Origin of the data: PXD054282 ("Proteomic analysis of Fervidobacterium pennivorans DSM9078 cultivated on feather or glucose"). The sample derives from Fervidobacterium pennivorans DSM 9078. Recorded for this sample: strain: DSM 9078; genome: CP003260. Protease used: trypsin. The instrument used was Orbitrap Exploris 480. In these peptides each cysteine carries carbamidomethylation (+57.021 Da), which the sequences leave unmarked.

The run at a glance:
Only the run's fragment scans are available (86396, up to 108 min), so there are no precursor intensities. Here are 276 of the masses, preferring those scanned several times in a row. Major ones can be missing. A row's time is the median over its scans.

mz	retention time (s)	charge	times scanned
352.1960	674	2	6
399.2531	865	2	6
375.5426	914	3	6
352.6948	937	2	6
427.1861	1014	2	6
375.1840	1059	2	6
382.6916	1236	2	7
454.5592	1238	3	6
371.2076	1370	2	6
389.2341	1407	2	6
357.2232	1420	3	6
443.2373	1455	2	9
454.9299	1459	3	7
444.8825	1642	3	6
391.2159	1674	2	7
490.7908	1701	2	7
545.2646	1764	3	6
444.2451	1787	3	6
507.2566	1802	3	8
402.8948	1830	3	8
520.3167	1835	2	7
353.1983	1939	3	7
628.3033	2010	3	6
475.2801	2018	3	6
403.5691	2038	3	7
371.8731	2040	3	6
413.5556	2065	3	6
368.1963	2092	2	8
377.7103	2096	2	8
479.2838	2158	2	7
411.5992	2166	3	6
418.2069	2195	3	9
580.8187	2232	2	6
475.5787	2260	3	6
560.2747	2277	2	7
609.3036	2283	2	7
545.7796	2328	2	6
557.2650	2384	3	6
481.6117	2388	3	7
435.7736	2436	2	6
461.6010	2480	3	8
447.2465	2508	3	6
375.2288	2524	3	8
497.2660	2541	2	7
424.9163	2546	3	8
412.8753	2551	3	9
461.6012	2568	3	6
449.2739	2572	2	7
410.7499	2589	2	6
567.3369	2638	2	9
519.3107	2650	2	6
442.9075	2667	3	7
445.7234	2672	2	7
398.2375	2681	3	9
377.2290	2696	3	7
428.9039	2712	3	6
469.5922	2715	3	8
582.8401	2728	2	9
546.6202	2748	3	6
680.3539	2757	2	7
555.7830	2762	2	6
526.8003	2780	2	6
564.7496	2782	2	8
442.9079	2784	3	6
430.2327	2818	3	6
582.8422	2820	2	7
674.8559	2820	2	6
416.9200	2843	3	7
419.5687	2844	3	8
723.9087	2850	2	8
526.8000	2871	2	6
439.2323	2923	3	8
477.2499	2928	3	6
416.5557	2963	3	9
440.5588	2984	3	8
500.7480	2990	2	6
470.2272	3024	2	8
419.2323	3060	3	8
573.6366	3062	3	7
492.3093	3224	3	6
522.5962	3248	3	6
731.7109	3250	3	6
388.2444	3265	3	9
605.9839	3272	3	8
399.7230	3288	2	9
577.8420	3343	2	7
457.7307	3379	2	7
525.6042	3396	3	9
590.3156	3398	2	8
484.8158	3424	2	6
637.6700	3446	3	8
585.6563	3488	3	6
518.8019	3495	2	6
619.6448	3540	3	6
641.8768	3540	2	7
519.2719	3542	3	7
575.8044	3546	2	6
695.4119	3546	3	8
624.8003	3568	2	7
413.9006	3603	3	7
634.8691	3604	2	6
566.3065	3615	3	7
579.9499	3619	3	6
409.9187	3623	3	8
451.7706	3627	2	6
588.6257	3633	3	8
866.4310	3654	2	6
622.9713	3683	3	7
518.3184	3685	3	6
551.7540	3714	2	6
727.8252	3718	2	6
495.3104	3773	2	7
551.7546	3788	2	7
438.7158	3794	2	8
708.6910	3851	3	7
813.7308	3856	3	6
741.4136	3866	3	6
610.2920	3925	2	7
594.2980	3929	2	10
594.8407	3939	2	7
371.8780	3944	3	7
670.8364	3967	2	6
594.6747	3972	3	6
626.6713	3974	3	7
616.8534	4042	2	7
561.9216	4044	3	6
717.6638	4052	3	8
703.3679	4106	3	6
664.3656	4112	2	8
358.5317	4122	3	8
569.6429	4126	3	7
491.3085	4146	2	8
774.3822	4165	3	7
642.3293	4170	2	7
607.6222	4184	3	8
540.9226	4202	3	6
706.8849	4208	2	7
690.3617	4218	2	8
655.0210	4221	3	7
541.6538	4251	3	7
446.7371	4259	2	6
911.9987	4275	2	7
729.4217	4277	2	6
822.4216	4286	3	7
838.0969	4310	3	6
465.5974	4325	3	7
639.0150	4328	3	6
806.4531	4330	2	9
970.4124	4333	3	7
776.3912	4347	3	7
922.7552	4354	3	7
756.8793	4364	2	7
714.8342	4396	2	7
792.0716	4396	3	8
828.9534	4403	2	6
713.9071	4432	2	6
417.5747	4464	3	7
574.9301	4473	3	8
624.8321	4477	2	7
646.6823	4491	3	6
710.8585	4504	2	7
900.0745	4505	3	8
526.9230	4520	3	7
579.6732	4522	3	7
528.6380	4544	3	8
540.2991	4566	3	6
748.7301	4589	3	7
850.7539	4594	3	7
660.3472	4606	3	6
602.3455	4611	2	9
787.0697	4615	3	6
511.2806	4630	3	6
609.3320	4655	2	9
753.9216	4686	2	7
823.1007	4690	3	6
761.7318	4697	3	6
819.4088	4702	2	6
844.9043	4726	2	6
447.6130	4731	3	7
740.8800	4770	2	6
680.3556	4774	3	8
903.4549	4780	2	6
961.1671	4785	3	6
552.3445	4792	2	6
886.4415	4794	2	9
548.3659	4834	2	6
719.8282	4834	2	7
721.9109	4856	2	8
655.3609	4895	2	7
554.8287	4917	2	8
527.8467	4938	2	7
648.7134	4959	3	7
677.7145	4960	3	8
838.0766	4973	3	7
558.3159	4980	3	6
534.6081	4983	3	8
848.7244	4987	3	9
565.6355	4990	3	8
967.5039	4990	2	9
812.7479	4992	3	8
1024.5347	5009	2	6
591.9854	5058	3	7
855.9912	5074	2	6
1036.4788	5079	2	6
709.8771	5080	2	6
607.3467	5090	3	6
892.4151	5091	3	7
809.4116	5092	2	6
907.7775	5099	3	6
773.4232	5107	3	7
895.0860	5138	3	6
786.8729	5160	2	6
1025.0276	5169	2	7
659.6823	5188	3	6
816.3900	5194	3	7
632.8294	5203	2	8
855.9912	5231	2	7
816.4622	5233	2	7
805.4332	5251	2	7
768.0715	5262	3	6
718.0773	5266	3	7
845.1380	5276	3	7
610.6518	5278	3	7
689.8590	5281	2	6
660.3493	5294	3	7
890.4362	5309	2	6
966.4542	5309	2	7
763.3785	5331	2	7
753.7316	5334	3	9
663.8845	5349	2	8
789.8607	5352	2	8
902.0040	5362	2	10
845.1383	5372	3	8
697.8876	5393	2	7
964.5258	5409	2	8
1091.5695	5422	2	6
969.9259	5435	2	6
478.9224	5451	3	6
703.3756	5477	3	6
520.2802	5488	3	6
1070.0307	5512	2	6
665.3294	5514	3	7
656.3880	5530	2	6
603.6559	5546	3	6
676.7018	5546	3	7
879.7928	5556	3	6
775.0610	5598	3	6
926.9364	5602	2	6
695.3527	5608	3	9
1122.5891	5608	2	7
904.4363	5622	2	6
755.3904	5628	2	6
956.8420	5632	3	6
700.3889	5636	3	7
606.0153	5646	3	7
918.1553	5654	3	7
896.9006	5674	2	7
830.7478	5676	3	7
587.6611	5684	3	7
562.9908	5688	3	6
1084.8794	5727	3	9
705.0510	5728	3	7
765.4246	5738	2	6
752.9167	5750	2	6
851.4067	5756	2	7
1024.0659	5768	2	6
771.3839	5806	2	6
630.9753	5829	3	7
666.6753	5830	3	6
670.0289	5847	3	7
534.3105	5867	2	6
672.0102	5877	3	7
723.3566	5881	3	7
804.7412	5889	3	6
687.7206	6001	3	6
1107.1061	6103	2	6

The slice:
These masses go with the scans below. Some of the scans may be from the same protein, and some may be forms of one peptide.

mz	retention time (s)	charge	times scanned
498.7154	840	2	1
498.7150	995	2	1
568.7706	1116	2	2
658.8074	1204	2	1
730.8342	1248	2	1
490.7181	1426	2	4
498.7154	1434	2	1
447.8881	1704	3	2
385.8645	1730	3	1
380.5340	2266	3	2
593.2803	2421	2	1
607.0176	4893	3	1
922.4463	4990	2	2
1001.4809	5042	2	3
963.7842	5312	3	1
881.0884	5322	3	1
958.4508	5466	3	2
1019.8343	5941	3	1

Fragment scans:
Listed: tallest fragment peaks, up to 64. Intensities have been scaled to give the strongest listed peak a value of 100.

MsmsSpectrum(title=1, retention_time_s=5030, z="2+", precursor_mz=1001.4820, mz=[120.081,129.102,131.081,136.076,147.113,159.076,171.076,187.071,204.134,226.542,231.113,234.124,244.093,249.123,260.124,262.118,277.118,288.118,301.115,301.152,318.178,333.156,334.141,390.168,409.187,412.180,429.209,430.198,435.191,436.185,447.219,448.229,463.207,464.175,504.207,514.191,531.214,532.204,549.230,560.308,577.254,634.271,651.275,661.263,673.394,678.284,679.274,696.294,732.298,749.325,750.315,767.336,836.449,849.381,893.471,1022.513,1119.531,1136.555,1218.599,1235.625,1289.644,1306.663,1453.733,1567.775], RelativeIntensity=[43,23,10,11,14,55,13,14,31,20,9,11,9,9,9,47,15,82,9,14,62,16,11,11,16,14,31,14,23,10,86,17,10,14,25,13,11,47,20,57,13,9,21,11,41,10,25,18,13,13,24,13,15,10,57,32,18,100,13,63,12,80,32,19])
Candidates, best first: {"TGEFNFAVNEGYLIENGK": 0.99}
From: Zn-dependent protease-like protein (Ferpe_1909, H9UEL5)
Explained peaks: [(120.081, "immonium F"), (129.102, "y1-18"), (131.081, "a2"), (136.076, "immonium Y"), (147.113, "y1"), (159.076, "b2"), (187.071, "internal-GE"), (204.134, "y2"), (234.124, "internal-FN-28"), (244.093, "internal-NE"), (249.123, "internal-EF-28"), (260.124, "a3"), (262.118, "internal-FN"), (277.118, "internal-EF"), (288.118, "b3"), (301.115, "internal-NEG"), (301.152, "y3-17"), (318.178, "y3"), (333.156, "internal-NFA"), (334.141, "internal-GEF"), (409.187, "internal-FNF"), (429.209, "y4-18"), (435.191, "b4"), (447.219, "y4"), (464.175, "internal-NEGY"), (531.214, "b5-18"), (532.204, "b5-17"), (549.230, "b5"), (560.308, "y5"), (673.394, "y6"), (678.284, "b6-18"), (679.274, "b6-17"), (696.294, "b6"), (749.325, "b7-18"), (750.315, "b7-17"), (767.336, "b7"), (836.449, "y7"), (849.381, "b8-17"), (893.471, "y8"), (1022.513, "y9"), (1119.531, "y10-17"), (1136.555, "y10"), (1218.599, "y11-17"), (1235.625, "y11"), (1289.644, "y12-17"), (1306.663, "y12"), (1453.733, "y13"), (1567.775, "y14")]

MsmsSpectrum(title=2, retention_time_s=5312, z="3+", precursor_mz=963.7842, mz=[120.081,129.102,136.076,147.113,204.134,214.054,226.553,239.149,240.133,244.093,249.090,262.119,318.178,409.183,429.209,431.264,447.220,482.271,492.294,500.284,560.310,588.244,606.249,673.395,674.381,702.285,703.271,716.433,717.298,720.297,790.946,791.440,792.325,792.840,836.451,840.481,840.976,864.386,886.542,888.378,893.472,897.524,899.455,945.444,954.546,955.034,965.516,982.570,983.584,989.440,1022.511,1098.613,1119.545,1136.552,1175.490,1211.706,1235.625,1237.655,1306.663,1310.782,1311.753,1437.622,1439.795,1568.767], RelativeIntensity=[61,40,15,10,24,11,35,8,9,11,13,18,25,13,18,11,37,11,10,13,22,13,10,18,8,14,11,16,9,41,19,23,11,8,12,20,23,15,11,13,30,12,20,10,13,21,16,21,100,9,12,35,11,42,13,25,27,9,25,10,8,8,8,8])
Against scan 1, the neutral mass is about 887.38 Da heavier. The peaks in common include that scan's y5, y6, y7, y8, y9, y10, y11 and y12. Shifted by that mass: that scan's b3 to 1175.490 (b13 here).
Candidates, best first: {"TM(ox)GGGSVNPATGEFNFAVNEGYLIENGK": 0.99}
From: Zn-dependent protease-like protein (Ferpe_1909, H9UEL5)
Explained peaks: [(120.081, "immonium F"), (129.102, "y1-18"), (136.076, "immonium Y"), (147.113, "y1"), (204.134, "y2"), (244.093, "internal-NE"), (249.090, "b2"), (262.119, "internal-FN"), (318.178, "y3"), (429.209, "y4-18"), (447.220, "y4"), (560.310, "y5"), (588.244, "b7-18"), (606.249, "b7"), (673.395, "y6"), (702.285, "b8-18"), (703.271, "b8-17"), (720.297, "b8"), (836.451, "y7"), (888.378, "b10"), (893.472, "y8"), (989.440, "b11"), (1022.511, "y9"), (1119.545, "y10-17"), (1136.552, "y10"), (1175.490, "b13"), (1235.625, "y11"), (1306.663, "y12")]

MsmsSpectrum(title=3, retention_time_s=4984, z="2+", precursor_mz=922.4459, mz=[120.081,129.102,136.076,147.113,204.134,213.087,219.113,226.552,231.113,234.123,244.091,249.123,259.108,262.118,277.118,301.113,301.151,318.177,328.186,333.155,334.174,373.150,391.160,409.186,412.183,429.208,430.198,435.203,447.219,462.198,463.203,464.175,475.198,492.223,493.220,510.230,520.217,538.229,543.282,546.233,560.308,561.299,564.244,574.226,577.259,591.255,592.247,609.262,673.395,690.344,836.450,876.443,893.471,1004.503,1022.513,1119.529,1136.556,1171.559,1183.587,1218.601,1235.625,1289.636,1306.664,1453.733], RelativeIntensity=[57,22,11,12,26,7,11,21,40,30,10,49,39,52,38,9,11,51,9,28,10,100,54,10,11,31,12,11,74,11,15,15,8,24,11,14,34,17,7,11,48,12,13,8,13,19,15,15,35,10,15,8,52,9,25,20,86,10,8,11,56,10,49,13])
Compared with scan 1, the neutral mass is about 158.07 Da lighter. Shared peaks include scan 1's y5, y7, y8, y9, y10, y11, y12 and y13. Shifted by that mass: scan 1's b4 to 277.118 (b2 here), b5 to 391.160 (b3 here), b6 to 538.229 (b4 here), b7 to 609.262 (b5 here).
Candidates, best first: {"EFNFAVNEGYLIENGK": 0.99}
From: Zn-dependent protease-like protein (Ferpe_1909, H9UEL5)
Explained peaks: [(120.081, "immonium F"), (129.102, "y1-18"), (136.076, "immonium Y"), (147.113, "y1"), (204.134, "y2"), (219.113, "internal-FA"), (234.123, "internal-FN-28"), (244.091, "internal-NE"), (249.123, "a2"), (259.108, "b2-18"), (262.118, "internal-FN"), (277.118, "b2"), (301.113, "internal-NEG"), (301.151, "y3-17"), (318.177, "y3"), (333.155, "internal-NFA"), (334.174, "internal-GYL"), (373.150, "b3-18"), (391.160, "b3"), (409.186, "internal-FNF"), (429.208, "y4-18"), (447.219, "y4"), (464.175, "internal-NEGY"), (510.230, "a4"), (520.217, "b4-18"), (538.229, "b4"), (543.282, "y5-17"), (560.308, "y5"), (591.255, "b5-18"), (609.262, "b5"), (836.450, "y7"), (876.443, "y8-17"), (893.471, "y8"), (1004.503, "y9-18"), (1022.513, "y9"), (1119.529, "y10-17"), (1136.556, "y10"), (1218.601, "y11-17"), (1235.625, "y11"), (1289.636, "y12-17"), (1306.664, "y12"), (1453.733, "y13")]

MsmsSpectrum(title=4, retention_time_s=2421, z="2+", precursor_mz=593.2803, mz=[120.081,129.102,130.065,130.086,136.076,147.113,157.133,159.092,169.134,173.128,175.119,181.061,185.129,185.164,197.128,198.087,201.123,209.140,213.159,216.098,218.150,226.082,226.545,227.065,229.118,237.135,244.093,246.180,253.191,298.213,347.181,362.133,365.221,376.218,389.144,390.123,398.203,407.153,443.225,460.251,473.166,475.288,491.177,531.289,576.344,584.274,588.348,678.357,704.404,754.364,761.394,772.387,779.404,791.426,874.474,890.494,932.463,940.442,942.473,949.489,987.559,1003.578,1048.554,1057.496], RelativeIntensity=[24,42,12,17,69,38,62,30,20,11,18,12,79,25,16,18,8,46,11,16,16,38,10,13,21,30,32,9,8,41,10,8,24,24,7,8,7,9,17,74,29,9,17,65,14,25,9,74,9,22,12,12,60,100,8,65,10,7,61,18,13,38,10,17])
Candidates, best first: {"QDYTFAPTSR": 0.99}
From: Zn-dependent protease-like protein (Ferpe_1909, H9UEL5)
Explained peaks: [(120.081, "immonium F"), (136.076, "immonium Y"), (175.119, "y1"), (216.098, "a2"), (226.082, "b2-18"), (227.065, "b2-17"), (244.093, "b2"), (389.144, "b3-18"), (407.153, "b3"), (443.225, "y4-17"), (460.251, "y4"), (491.177, "b4-17"), (531.289, "y5"), (584.274, "p-18^2+"), (678.357, "y6"), (761.394, "y7-18"), (779.404, "y7"), (942.473, "y8"), (1057.496, "y9")]

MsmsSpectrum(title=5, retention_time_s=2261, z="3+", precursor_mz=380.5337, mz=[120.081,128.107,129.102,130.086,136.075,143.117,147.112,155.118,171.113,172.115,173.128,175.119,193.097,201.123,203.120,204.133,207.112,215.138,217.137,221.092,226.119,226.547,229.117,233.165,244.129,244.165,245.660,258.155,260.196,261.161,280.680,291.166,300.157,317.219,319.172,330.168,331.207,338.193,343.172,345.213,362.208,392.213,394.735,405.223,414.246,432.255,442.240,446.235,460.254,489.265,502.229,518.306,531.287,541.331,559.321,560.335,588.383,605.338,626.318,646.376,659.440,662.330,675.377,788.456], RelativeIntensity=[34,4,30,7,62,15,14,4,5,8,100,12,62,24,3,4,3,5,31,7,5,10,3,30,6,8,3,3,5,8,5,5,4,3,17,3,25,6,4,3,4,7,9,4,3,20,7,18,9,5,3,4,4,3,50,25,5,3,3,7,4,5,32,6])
Candidates, best first: {"GYMIDKLGSR": 0.99}
From: Zn-dependent protease-like protein (Ferpe_1909, H9UEL5)
Explained peaks: [(136.075, "immonium Y"), (175.119, "y1"), (193.097, "a2"), (221.092, "b2"), (280.680, "y5^2+"), (319.172, "y3"), (338.193, "y6^2+"), (394.735, "y7^2+"), (414.246, "y4-18"), (432.255, "y4"), (460.254, "y8^2+"), (675.377, "y6"), (788.456, "y7")]

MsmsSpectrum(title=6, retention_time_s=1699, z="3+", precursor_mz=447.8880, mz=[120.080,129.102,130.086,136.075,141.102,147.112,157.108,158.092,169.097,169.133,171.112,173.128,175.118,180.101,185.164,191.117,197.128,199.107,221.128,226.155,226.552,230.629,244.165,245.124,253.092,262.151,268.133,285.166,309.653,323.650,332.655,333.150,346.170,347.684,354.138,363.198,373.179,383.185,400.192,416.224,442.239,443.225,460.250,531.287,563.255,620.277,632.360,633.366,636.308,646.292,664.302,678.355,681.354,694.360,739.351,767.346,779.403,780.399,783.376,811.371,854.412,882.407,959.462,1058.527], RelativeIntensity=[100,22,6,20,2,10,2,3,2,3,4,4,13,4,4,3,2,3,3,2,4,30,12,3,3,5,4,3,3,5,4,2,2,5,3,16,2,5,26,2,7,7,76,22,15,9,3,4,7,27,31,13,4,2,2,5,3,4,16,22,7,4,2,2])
Relative to scan 4, the neutral mass is about 156.10 Da heavier. Recurring here: scan 4's y1, y4, y5, y6 and y7. Moved by the same mass: that scan's b2 to 400.192 (b3 here), b3 to 563.255 (b4 here).
Candidates, best first: {"RQDYTFAPTSR": 0.99}
From: Zn-dependent protease-like protein (Ferpe_1909, H9UEL5)
Explained peaks: [(120.080, "immonium F"), (136.075, "immonium Y"), (141.102, "internal-AP-28"), (157.108, "y1-18"), (158.092, "y1-17"), (169.097, "internal-AP"), (171.112, "internal-PT-28"), (175.118, "y1"), (199.107, "internal-PT"), (230.629, "y4^2+"), (245.124, "y2-17"), (262.151, "y2"), (285.166, "b2"), (323.650, "b5-18^2+"), (332.655, "b5^2+"), (346.170, "y3-17"), (363.198, "y3"), (400.192, "b3"), (442.239, "y4-18"), (443.225, "y4-17"), (460.250, "y4"), (531.287, "y5"), (563.255, "b4"), (636.308, "a5"), (646.292, "b5-18"), (664.302, "b5"), (678.355, "y6"), (779.403, "y7"), (783.376, "a6"), (811.371, "b6"), (854.412, "a7"), (882.407, "b7")]

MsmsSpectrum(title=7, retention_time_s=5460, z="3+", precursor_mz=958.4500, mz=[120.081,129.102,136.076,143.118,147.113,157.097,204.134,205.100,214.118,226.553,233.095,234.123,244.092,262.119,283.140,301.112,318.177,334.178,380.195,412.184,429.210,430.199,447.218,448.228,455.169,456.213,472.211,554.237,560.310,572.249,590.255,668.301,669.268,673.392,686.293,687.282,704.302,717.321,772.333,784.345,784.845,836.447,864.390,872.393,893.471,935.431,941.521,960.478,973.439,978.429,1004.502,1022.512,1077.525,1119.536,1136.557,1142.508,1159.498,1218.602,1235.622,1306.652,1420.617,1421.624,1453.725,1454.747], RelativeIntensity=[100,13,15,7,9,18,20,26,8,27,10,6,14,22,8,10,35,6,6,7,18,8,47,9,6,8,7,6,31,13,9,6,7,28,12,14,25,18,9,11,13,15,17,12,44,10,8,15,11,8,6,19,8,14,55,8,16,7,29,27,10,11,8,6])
Against scan 2, this peptide measures about 16.00 Da lighter. Recurring here: that scan's y5, y6, y7, y8, y9, y10, y11 and y12. Moved by the same mass: scan 2's b7 to 590.255, b8 to 704.302, b10 to 872.393, b11 to 973.439, b13 to 1159.498.
Candidates, best first: {"TMGGGSVNPATGEFNFAVNEGYLIENGK": 0.99}
From: Zn-dependent protease-like protein (Ferpe_1909, H9UEL5)
Explained peaks: [(120.081, "immonium F"), (129.102, "y1-18"), (136.076, "immonium Y"), (147.113, "y1"), (204.134, "y2"), (205.100, "a2"), (214.118, "internal-VN"), (233.095, "b2"), (244.092, "internal-NE"), (262.119, "a3"), (283.140, "internal-NPA"), (301.112, "internal-NEG"), (318.177, "y3"), (334.178, "internal-GYL"), (429.210, "y4-18"), (430.199, "y4-17"), (447.218, "y4"), (560.310, "y5"), (572.249, "b7-18"), (590.255, "b7"), (673.392, "y6"), (686.293, "b8-18"), (687.282, "b8-17"), (704.302, "b8"), (836.447, "y7"), (872.393, "b10"), (893.471, "y8"), (973.439, "b11"), (1004.502, "y9-18"), (1022.512, "y9"), (1119.536, "y10-17"), (1136.557, "y10"), (1159.498, "b13"), (1218.602, "y11-17"), (1235.622, "y11"), (1306.652, "y12"), (1420.617, "b15"), (1421.624, "b15 13C"), (1453.725, "y13")]

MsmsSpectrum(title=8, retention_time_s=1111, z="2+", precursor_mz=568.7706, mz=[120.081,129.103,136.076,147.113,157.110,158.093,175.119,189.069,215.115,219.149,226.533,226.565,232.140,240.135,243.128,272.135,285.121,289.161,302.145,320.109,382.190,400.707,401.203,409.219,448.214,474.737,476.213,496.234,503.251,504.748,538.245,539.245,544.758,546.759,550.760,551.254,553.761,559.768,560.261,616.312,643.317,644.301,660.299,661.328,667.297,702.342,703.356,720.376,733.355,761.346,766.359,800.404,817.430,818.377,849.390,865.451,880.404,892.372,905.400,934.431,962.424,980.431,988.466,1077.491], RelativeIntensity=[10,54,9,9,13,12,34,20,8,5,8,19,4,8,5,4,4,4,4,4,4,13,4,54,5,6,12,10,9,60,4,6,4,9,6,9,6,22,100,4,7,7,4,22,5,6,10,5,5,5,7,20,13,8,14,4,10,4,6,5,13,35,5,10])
Candidates, best first: {"RMGMPSTGSGR": 0.99}
From: Zn-dependent protease-like protein (Ferpe_1909, H9UEL5)
Explained peaks: [(157.110, "y1-18"), (158.093, "y1-17"), (175.119, "y1"), (215.115, "y2-17"), (232.140, "y2"), (302.145, "y3-17"), (320.109, "internal-MGM"), (448.214, "a4"), (476.213, "b4"), (559.768, "p-18^2+"), (560.261, "p-17^2+"), (643.317, "y7-18"), (644.301, "y7-17"), (660.299, "b6"), (661.328, "y7"), (733.355, "a7"), (761.346, "b7"), (849.390, "y9"), (905.400, "b9"), (934.431, "a10"), (962.424, "b10"), (980.431, "y10")]

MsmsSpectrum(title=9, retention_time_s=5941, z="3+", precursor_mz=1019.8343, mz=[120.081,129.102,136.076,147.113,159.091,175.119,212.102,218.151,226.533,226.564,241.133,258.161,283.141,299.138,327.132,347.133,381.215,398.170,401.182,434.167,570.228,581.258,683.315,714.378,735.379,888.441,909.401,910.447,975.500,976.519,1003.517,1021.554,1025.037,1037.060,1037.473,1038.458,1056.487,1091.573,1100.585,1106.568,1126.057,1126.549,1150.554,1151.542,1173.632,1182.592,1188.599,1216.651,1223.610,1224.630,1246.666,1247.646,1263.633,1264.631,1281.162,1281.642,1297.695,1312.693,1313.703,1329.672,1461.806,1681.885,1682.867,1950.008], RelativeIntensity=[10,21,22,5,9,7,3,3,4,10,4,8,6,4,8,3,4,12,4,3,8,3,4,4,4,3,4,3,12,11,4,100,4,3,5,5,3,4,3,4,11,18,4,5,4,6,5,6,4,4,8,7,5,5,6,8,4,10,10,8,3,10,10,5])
Candidates, best first: {"MSNTFILPGDYHPEEIIASVEYGLYAK": 0.90}
From: Zn-dependent protease-like protein (Ferpe_1909, H9UEL5)
Explained peaks: [(120.081, "immonium F"), (129.102, "y1-18"), (136.076, "immonium Y"), (147.113, "y1"), (218.151, "y2"), (381.215, "y3"), (434.167, "b4"), (714.378, "y6"), (1126.057, "y20^2+"), (1126.549, "y20^2+ 13C"), (1182.592, "y21^2+"), (1312.693, "y23^2+"), (1681.885, "y15")]

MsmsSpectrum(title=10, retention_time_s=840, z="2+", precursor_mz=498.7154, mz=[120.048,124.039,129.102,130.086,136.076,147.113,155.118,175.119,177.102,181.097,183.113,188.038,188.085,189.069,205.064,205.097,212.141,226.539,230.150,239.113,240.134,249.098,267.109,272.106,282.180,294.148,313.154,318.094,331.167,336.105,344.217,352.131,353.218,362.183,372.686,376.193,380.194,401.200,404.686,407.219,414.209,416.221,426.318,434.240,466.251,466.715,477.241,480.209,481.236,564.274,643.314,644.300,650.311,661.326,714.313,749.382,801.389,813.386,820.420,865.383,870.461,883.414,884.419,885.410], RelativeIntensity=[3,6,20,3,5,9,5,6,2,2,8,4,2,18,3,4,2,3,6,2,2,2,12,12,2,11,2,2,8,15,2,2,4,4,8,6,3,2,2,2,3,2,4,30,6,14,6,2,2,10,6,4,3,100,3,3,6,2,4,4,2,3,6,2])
Compared with scan 8, the neutral mass is about 140.11 Da lighter. The peaks in common include scan 8's y1 and y7. Shifted by that mass: that scan's b4 to 336.105 (b3 here).
Candidates, best first: {"MGM(ox)PSTGSGR": 0.99}
From: Zn-dependent protease-like protein (Ferpe_1909, H9UEL5)
Explained peaks: [(175.119, "y1"), (189.069, "b2"), (205.064, "internal-GM(ox)"), (272.106, "b3-64"), (318.094, "b3-18"), (331.167, "y7^2+"), (336.105, "b3"), (372.686, "y8-64^2+"), (376.193, "y4"), (404.686, "y8^2+"), (466.715, "p-64^2+"), (477.241, "y5"), (564.274, "y6"), (643.314, "y7-18"), (644.300, "y7-17"), (661.326, "y7"), (801.389, "y9-64"), (865.383, "y9")]

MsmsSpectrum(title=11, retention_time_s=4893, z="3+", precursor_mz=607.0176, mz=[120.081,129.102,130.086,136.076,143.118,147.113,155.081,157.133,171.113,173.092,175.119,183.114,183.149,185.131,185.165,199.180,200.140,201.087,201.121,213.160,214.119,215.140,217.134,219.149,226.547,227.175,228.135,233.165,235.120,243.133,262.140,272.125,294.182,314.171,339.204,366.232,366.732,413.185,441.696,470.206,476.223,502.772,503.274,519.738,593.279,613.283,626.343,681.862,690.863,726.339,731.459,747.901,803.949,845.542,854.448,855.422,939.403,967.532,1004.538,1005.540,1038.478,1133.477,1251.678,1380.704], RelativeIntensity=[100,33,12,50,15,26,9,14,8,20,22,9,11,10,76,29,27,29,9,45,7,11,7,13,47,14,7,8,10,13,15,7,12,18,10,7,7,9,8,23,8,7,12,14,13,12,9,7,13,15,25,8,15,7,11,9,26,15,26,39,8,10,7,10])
Candidates, best first: {"IVLIENGILKGYMIDK": 0.99}
From: Zn-dependent protease-like protein (Ferpe_1909, H9UEL5)
Explained peaks: [(129.102, "y1-18"), (130.086, "y1-17"), (136.076, "immonium Y"), (147.113, "y1"), (185.165, "a2"), (213.160, "b2"), (262.140, "y2"), (626.343, "y11^2+"), (681.862, "y12-18^2+"), (690.863, "y12^2+"), (803.949, "y14^2+"), (854.448, "y7"), (967.532, "y8"), (1251.678, "y11"), (1380.704, "y12")]

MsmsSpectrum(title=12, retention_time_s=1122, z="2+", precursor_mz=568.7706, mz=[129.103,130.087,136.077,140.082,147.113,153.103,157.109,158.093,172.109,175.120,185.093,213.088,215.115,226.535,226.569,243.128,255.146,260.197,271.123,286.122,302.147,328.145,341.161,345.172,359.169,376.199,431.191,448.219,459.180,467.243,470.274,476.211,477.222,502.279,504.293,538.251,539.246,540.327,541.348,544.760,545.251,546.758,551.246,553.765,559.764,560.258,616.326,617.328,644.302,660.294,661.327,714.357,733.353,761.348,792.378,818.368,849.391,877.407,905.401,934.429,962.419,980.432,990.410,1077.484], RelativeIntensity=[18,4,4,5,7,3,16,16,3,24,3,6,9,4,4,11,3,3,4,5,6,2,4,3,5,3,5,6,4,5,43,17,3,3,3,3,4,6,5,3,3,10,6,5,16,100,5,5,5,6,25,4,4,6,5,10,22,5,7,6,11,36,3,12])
The same precursor as scan 8 and at about the same time. The peaks in common include scan 8's b6, b7, b9, b10, y1, y7, y9 and y10.
Candidates, best first: {"RMGMPSTGSGR": 0.99}
From: Zn-dependent protease-like protein (Ferpe_1909, H9UEL5)
Explained peaks: [(157.109, "y1-18"), (158.093, "y1-17"), (175.120, "y1"), (185.093, "internal-PS"), (215.115, "y2-17"), (271.123, "b2-17"), (286.122, "internal-GMP"), (302.147, "y3-17"), (328.145, "b3-17"), (345.172, "b3"), (359.169, "y4-17"), (376.199, "y4"), (448.219, "a4"), (459.180, "b4-17"), (476.211, "b4"), (559.764, "p-18^2+"), (560.258, "p-17^2+"), (644.302, "y7-17"), (660.294, "b6"), (661.327, "y7"), (733.353, "a7"), (761.348, "b7"), (792.378, "y8"), (818.368, "b8"), (849.391, "y9"), (877.407, "a9"), (905.401, "b9"), (934.429, "a10"), (962.419, "b10"), (980.432, "y10")]

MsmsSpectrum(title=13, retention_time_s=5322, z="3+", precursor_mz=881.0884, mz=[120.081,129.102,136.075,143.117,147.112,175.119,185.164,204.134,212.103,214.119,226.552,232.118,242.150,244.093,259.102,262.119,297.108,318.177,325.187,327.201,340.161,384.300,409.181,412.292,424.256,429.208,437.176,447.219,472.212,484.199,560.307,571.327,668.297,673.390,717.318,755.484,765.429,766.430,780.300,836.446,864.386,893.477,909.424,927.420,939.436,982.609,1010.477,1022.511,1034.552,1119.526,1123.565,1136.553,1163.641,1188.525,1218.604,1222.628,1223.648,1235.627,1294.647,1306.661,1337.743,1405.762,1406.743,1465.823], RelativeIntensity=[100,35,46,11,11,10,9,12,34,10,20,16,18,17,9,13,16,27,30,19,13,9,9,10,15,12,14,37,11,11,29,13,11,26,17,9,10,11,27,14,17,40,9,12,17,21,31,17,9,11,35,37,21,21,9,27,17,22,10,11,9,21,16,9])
Compared with scan 7, the neutral mass is about 232.08 Da lighter. The peaks in common include that scan's y5, y6, y7, y8, y9, y10, y11 and y12. Moved by the same mass: scan 7's b8 to 472.212 (b6 here), b13 to 927.420 (b11 here), b15 to 1188.525 (b13 here).
Candidates, best first: {"GGGSVNPATGEFNFAVNEGYLIENGK": 0.99}
From: Zn-dependent protease-like protein (Ferpe_1909, H9UEL5)
Explained peaks: [(120.081, "immonium F"), (129.102, "y1-18"), (136.075, "immonium Y"), (147.112, "y1"), (204.134, "y2"), (212.103, "internal-NP"), (214.119, "internal-VN"), (244.093, "internal-NE"), (259.102, "b4"), (262.119, "internal-FN"), (318.177, "y3"), (340.161, "b5-18"), (429.208, "y4-18"), (447.219, "y4"), (472.212, "b6"), (560.307, "y5"), (673.390, "y6"), (836.446, "y7"), (893.477, "y8"), (927.420, "b11"), (1022.511, "y9"), (1119.526, "y10-17"), (1136.553, "y10"), (1188.525, "b13"), (1218.604, "y11-17"), (1235.627, "y11"), (1306.661, "y12")]

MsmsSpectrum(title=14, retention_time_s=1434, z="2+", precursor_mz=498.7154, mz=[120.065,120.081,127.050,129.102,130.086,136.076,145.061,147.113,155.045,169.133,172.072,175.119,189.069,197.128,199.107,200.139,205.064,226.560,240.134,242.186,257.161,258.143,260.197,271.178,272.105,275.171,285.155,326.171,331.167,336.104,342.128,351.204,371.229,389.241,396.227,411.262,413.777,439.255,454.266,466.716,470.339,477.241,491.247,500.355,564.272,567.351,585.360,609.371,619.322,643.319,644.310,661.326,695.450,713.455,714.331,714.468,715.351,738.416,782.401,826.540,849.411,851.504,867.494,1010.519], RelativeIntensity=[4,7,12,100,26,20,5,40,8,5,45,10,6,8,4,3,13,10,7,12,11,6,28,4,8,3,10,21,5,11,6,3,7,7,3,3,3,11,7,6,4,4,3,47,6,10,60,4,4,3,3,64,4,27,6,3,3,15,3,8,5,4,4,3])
Same precursor as scan 10, but 10 min later. A modification may sit on another residue here, which would move the fragments between the two sites. Recurring here: that scan's b3, y1, y5, y6, y7 and y7^2+.
Candidates, best first: {"M(ox)GMPSTGSGR": 0.70, "MGM(ox)PSTGSGR": 0.20}
These differ only in where the modification sits.
From: Zn-dependent protease-like protein (Ferpe_1909, H9UEL5)
Explained peaks under the best match: [(175.119, "y1"), (205.064, "b2"), (272.105, "b3-64"), (331.167, "y7^2+"), (336.104, "b3"), (466.716, "p-64^2+"), (477.241, "y5"), (564.272, "y6"), (643.319, "y7-18"), (661.326, "y7")]
Looks chimeric with: GNIKPVELK (2+), giving y1 147.113, b2 172.072, y2 260.197, b3 285.155, y3 389.241, y5 585.360, b6 609.371, y6 713.455, b7 738.416, y7 826.540

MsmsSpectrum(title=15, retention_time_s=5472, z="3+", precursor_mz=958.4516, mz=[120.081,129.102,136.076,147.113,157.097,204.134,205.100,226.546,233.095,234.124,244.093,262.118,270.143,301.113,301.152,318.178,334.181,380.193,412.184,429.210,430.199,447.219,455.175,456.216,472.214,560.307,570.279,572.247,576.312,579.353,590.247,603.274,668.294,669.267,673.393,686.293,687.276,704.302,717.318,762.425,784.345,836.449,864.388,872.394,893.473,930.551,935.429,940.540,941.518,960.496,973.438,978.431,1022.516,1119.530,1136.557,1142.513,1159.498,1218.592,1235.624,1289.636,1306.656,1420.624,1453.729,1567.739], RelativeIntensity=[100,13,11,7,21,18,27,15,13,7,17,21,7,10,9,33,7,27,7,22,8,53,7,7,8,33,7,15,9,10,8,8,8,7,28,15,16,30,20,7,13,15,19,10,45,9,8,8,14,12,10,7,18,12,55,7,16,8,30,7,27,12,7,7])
Same precursor as scan 7 and at about the same time. Recurring here: scan 7's y6, y7, y8, y9, y10, y11, y12 and y13.
Candidates, best first: {"TMGGGSVNPATGEFNFAVNEGYLIENGK": 0.99}
From: Zn-dependent protease-like protein (Ferpe_1909, H9UEL5)
Explained peaks: [(120.081, "immonium F"), (129.102, "y1-18"), (136.076, "immonium Y"), (147.113, "y1"), (204.134, "y2"), (205.100, "a2"), (233.095, "b2"), (244.093, "internal-NE"), (262.118, "a3"), (270.143, "internal-PAT"), (301.113, "internal-NEG"), (301.152, "y3-17"), (318.178, "y3"), (429.210, "y4-18"), (447.219, "y4"), (560.307, "y5"), (572.247, "b7-18"), (603.274, "internal-PATGEF"), (673.393, "y6"), (686.293, "b8-18"), (687.276, "b8-17"), (704.302, "b8"), (836.449, "y7"), (872.394, "b10"), (893.473, "y8"), (973.438, "b11"), (1022.516, "y9"), (1119.530, "y10-17"), (1136.557, "y10"), (1159.498, "b13"), (1218.592, "y11-17"), (1235.624, "y11"), (1289.636, "y12-17"), (1306.656, "y12"), (1420.624, "b15"), (1453.729, "y13")]

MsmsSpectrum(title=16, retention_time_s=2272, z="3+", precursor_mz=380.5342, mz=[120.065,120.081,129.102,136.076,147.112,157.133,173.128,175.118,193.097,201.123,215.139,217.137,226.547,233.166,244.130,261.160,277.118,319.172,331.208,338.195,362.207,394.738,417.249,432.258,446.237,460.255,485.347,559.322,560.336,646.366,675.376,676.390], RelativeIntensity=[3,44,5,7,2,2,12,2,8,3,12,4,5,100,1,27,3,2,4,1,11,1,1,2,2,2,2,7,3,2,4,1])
Same precursor as scan 5 and at about the same time. The peaks in common include that scan's y1, y3, y4, y6, y6^2+, y7^2+ and y8^2+.
Candidates, best first: {"GYMIDKLGSR": 0.90}
From: Zn-dependent protease-like protein (Ferpe_1909, H9UEL5)
Explained peaks: [(136.076, "immonium Y"), (175.118, "y1"), (193.097, "a2"), (319.172, "y3"), (338.195, "y6^2+"), (394.738, "y7^2+"), (432.258, "y4"), (460.255, "y8^2+"), (675.376, "y6")]

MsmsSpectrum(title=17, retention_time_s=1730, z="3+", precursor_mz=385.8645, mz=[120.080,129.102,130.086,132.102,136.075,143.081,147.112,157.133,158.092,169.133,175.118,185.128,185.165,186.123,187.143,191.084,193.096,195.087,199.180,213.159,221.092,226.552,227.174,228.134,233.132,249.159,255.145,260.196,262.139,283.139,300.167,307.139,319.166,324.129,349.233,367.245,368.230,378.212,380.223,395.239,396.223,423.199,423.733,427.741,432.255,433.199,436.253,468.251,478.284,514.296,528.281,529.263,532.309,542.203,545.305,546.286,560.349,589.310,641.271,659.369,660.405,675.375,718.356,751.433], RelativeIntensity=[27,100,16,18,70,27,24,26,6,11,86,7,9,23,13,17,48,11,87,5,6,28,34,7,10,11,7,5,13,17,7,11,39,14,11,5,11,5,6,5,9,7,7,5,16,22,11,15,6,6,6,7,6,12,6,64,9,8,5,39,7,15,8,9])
Against scan 16, the neutral mass is about 15.99 Da heavier. Recurring here: that scan's y1, y4 and y6. Shifted by that mass, divided by the ion's charge: scan 16's y8^2+ to 468.251.
Candidates, best first: {"GYM(ox)IDKLGSR": 0.99}
From: Zn-dependent protease-like protein (Ferpe_1909, H9UEL5)
Explained peaks: [(136.075, "immonium Y"), (158.092, "y1-17"), (175.118, "y1"), (193.096, "a2"), (221.092, "b2"), (432.255, "y4"), (436.253, "y8-64^2+"), (468.251, "y8^2+"), (560.349, "y5"), (675.375, "y6")]

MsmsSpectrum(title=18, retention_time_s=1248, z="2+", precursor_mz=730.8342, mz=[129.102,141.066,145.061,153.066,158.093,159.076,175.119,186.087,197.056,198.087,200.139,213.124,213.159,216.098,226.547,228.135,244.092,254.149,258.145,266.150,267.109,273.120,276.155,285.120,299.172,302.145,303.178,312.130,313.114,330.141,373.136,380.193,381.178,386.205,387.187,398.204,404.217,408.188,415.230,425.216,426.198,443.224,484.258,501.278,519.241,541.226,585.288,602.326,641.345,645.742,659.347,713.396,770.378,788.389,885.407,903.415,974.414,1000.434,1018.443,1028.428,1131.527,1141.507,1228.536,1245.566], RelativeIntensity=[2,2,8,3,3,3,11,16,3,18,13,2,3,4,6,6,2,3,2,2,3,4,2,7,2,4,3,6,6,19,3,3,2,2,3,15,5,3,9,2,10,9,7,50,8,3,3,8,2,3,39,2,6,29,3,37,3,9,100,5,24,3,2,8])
Candidates, best first: {"GSANIDDEGTPTQR": 0.99}
From: Zn-dependent protease-like protein (Ferpe_1909, H9UEL5)
Explained peaks: [(141.066, "internal-SA-18"), (145.061, "b2"), (158.093, "y1-17"), (159.076, "internal-SA"), (175.119, "y1"), (186.087, "internal-AN"), (198.087, "b3-18"), (200.139, "internal-NI-28"), (216.098, "b3"), (228.135, "internal-NI"), (273.120, "internal-SAN"), (299.172, "internal-ANI"), (302.145, "a4"), (303.178, "y2"), (312.130, "b4-18"), (313.114, "b4-17"), (330.141, "b4"), (386.205, "internal-SANI"), (415.230, "a5"), (425.216, "b5-18"), (426.198, "b5-17"), (443.224, "b5"), (501.278, "y4"), (541.226, "b6-17"), (602.326, "y5"), (659.347, "y6"), (770.378, "y7-18"), (788.389, "y7"), (885.407, "y8-18"), (903.415, "y8"), (1000.434, "y9-18"), (1018.443, "y9"), (1131.527, "y10"), (1228.536, "y11-17"), (1245.566, "y11")]

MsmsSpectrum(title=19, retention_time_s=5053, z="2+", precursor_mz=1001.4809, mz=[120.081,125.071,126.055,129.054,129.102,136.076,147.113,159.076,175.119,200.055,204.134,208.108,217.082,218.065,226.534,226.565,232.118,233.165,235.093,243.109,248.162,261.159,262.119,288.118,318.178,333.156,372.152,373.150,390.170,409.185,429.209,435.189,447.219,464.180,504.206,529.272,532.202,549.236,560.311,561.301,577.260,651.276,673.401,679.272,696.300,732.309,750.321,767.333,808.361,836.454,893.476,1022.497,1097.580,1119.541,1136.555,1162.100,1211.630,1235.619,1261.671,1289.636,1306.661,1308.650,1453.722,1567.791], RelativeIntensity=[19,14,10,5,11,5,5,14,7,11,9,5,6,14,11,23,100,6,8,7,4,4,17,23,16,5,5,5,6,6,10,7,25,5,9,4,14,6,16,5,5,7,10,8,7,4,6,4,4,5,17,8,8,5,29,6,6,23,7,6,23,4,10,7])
Same precursor as scan 1 and at about the same time. Recurring here: that scan's y7, y8, y9, y10, y11, y12, y13 and y14.
Candidates, best first: {"TGEFNFAVNEGYLIENGK": 0.99}
From: Zn-dependent protease-like protein (Ferpe_1909, H9UEL5)
Explained peaks: [(120.081, "immonium F"), (129.102, "y1-18"), (136.076, "immonium Y"), (147.113, "y1"), (159.076, "b2"), (204.134, "y2"), (262.119, "internal-FN"), (288.118, "b3"), (318.178, "y3"), (333.156, "internal-NFA"), (409.185, "internal-FNF"), (429.209, "y4-18"), (435.189, "b4"), (447.219, "y4"), (464.180, "internal-NEGY"), (532.202, "b5-17"), (549.236, "b5"), (560.311, "y5"), (679.272, "b6-17"), (696.300, "b6"), (750.321, "b7-17"), (767.333, "b7"), (836.454, "y7"), (893.476, "y8"), (1022.497, "y9"), (1119.541, "y10-17"), (1136.555, "y10"), (1235.619, "y11"), (1289.636, "y12-17"), (1306.661, "y12"), (1453.722, "y13"), (1567.791, "y14")]

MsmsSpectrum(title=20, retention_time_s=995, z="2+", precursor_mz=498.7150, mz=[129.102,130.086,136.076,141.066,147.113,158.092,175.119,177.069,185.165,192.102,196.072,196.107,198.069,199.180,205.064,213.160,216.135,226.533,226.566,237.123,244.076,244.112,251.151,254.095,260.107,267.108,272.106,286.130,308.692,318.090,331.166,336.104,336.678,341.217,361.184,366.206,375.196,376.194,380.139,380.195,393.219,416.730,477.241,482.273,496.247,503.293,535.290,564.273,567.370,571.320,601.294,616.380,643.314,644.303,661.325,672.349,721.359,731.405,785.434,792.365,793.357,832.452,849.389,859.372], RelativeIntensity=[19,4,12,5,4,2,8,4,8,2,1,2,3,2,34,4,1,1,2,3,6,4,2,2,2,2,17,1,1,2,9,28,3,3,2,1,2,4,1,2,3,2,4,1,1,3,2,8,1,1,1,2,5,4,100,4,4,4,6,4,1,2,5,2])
Same precursor as scan 10, but 3 min later. A modification may sit on another residue here, which would move the fragments between the two sites. Shared peaks include scan 10's b3, y1, y4, y5, y6, y7 and y7^2+.
Candidates, best first: {"M(ox)GMPSTGSGR": 0.99}
From: Zn-dependent protease-like protein (Ferpe_1909, H9UEL5)
Explained peaks: [(141.066, "b2-64"), (158.092, "y1-17"), (175.119, "y1"), (177.069, "a2"), (205.064, "b2"), (272.106, "b3-64"), (318.090, "b3-18"), (331.166, "y7^2+"), (336.104, "b3"), (376.194, "y4"), (477.241, "y5"), (564.273, "y6"), (643.314, "y7-18"), (644.303, "y7-17"), (661.325, "y7"), (792.365, "y8"), (849.389, "y9")]

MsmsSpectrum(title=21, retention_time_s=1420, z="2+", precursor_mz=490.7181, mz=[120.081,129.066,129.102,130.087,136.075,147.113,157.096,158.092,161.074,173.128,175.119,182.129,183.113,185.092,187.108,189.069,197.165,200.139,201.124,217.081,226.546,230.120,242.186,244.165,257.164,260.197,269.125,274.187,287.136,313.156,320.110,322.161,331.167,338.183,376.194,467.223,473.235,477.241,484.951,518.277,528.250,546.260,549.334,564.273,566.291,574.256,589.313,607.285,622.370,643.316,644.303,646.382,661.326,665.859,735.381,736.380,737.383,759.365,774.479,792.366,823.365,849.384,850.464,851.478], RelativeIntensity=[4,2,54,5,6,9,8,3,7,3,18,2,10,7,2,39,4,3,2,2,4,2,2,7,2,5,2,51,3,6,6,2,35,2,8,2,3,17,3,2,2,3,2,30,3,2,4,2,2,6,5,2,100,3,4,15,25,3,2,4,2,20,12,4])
Relative to scan 20, this peptide measures about 15.99 Da lighter. Shared peaks include that scan's y1, y4, y5, y6, y7, y7^2+, y8 and y9. Shifted by that mass: scan 20's b2 to 189.069, b3 to 320.110.
Candidates, best first: {"MGMPSTGSGR": 0.99}
From: Zn-dependent protease-like protein (Ferpe_1909, H9UEL5)
Explained peaks: [(157.096, "internal-PS-28"), (158.092, "y1-17"), (161.074, "a2"), (175.119, "y1"), (185.092, "internal-PS"), (189.069, "b2"), (230.120, "y5-18^2+"), (320.110, "b3"), (322.161, "y7-18^2+"), (331.167, "y7^2+"), (376.194, "y4"), (477.241, "y5"), (546.260, "y6-18"), (564.273, "y6"), (643.316, "y7-18"), (644.303, "y7-17"), (661.326, "y7"), (792.366, "y8"), (849.384, "y9")]

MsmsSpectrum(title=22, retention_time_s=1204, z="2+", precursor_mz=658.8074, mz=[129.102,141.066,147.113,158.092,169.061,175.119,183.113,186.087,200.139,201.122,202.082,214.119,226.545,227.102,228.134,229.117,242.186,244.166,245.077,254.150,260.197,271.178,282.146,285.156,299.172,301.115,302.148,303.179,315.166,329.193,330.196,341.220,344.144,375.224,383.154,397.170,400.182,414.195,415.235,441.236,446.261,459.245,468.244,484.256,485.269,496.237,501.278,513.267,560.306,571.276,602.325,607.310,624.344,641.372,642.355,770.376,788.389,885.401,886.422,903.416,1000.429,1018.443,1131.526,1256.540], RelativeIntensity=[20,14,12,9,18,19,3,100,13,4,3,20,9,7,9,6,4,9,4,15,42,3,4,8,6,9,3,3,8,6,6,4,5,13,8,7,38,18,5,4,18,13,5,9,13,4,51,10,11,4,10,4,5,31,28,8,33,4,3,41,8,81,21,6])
Compared with scan 18, this peptide measures about 144.05 Da lighter. The peaks in common include that scan's y1, y2, y4, y5, y7, y8, y9 and y10. Moved by the same mass: scan 18's b4 to 186.087 (b2 here), b5 to 299.172 (b3 here).
Candidates, best first: {"ANIDDEGTPTQR": 0.99}
From: Zn-dependent protease-like protein (Ferpe_1909, H9UEL5)
Explained peaks: [(158.092, "a2"), (169.061, "b2-17"), (175.119, "y1"), (186.087, "b2"), (200.139, "internal-NI-28"), (201.122, "internal-ID-28"), (228.134, "internal-NI"), (229.117, "internal-ID"), (245.077, "internal-DE"), (271.178, "a3"), (282.146, "b3-17"), (299.172, "b3"), (303.179, "y2"), (344.144, "internal-IDD"), (397.170, "b4-17"), (414.195, "b4"), (484.256, "y4-17"), (501.278, "y4"), (602.325, "y5"), (770.376, "y7-18"), (788.389, "y7"), (885.401, "y8-18"), (903.416, "y8"), (1000.429, "y9-18"), (1018.443, "y9"), (1131.526, "y10")]

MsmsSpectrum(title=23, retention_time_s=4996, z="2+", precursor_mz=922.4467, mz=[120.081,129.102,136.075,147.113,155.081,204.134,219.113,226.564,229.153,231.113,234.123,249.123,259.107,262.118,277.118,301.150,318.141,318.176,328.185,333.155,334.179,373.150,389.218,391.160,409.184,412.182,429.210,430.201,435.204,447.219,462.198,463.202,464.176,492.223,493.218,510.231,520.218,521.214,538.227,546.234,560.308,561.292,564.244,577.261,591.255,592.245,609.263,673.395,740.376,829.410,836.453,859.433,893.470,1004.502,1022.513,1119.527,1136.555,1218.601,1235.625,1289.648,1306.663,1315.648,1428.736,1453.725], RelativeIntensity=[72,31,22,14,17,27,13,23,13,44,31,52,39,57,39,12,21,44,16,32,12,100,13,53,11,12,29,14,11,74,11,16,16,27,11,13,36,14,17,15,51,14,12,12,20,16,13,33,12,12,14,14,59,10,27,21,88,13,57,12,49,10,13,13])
Same precursor as scan 3 and at about the same time. Shared peaks include that scan's y5, y7, y8, y9, y10, y11, y12 and y13.
Candidates, best first: {"EFNFAVNEGYLIENGK": 0.99}
From: Zn-dependent protease-like protein (Ferpe_1909, H9UEL5)
Explained peaks: [(120.081, "immonium F"), (129.102, "y1-18"), (136.075, "immonium Y"), (147.113, "y1"), (204.134, "y2"), (219.113, "internal-FA"), (234.123, "internal-FN-28"), (249.123, "a2"), (259.107, "b2-18"), (262.118, "internal-FN"), (277.118, "b2"), (301.150, "y3-17"), (318.176, "y3"), (333.155, "internal-NFA"), (373.150, "b3-18"), (391.160, "b3"), (409.184, "internal-FNF"), (429.210, "y4-18"), (447.219, "y4"), (464.176, "internal-NEGY"), (510.231, "a4"), (520.218, "b4-18"), (538.227, "b4"), (560.308, "y5"), (591.255, "b5-18"), (609.263, "b5"), (836.453, "y7"), (893.470, "y8"), (1004.502, "y9-18"), (1022.513, "y9"), (1119.527, "y10-17"), (1136.555, "y10"), (1218.601, "y11-17"), (1235.625, "y11"), (1306.663, "y12"), (1453.725, "y13")]

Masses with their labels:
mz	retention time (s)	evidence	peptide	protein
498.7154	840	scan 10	MGM(ox)PSTGSGR	Zn-dependent protease-like protein (H9UEL5)
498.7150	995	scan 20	M(ox)GMPSTGSGR	Zn-dependent protease-like protein (H9UEL5)
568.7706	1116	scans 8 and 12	RMGMPSTGSGR	Zn-dependent protease-like protein (H9UEL5)
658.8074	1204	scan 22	ANIDDEGTPTQR	Zn-dependent protease-like protein (H9UEL5)
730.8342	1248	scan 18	GSANIDDEGTPTQR	Zn-dependent protease-like protein (H9UEL5)
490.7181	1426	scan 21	MGMPSTGSGR	Zn-dependent protease-like protein (H9UEL5)
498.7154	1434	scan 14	M(ox)GMPSTGSGR (site uncertain)	Zn-dependent protease-like protein (H9UEL5)
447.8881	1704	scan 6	RQDYTFAPTSR	Zn-dependent protease-like protein (H9UEL5)
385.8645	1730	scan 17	GYM(ox)IDKLGSR	Zn-dependent protease-like protein (H9UEL5)
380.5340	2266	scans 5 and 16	GYMIDKLGSR	Zn-dependent protease-like protein (H9UEL5)
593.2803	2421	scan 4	QDYTFAPTSR	Zn-dependent protease-like protein (H9UEL5)
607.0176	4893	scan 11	IVLIENGILKGYMIDK	Zn-dependent protease-like protein (H9UEL5)
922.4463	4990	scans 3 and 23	EFNFAVNEGYLIENGK	Zn-dependent protease-like protein (H9UEL5)
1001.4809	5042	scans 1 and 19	TGEFNFAVNEGYLIENGK	Zn-dependent protease-like protein (H9UEL5)
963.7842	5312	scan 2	TM(ox)GGGSVNPATGEFNFAVNEGYLIENGK	Zn-dependent protease-like protein (H9UEL5)
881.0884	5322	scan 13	GGGSVNPATGEFNFAVNEGYLIENGK	Zn-dependent protease-like protein (H9UEL5)
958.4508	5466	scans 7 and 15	TMGGGSVNPATGEFNFAVNEGYLIENGK	Zn-dependent protease-like protein (H9UEL5)
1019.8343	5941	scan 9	MSNTFILPGDYHPEEIIASVEYGLYAK	Zn-dependent protease-like protein (H9UEL5)

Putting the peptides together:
- Scans 1, 2, 3, 4, 5, 6, 7, 8, 9, 10, 11, 12, 13, 14, 15, 16, 17, 18, 19, 20, 21, 22 and 23: 13 peptides of Zn-dependent protease-like protein (Ferpe_1909, H9UEL5). These scans cover residues 292-402 of its 465 residues.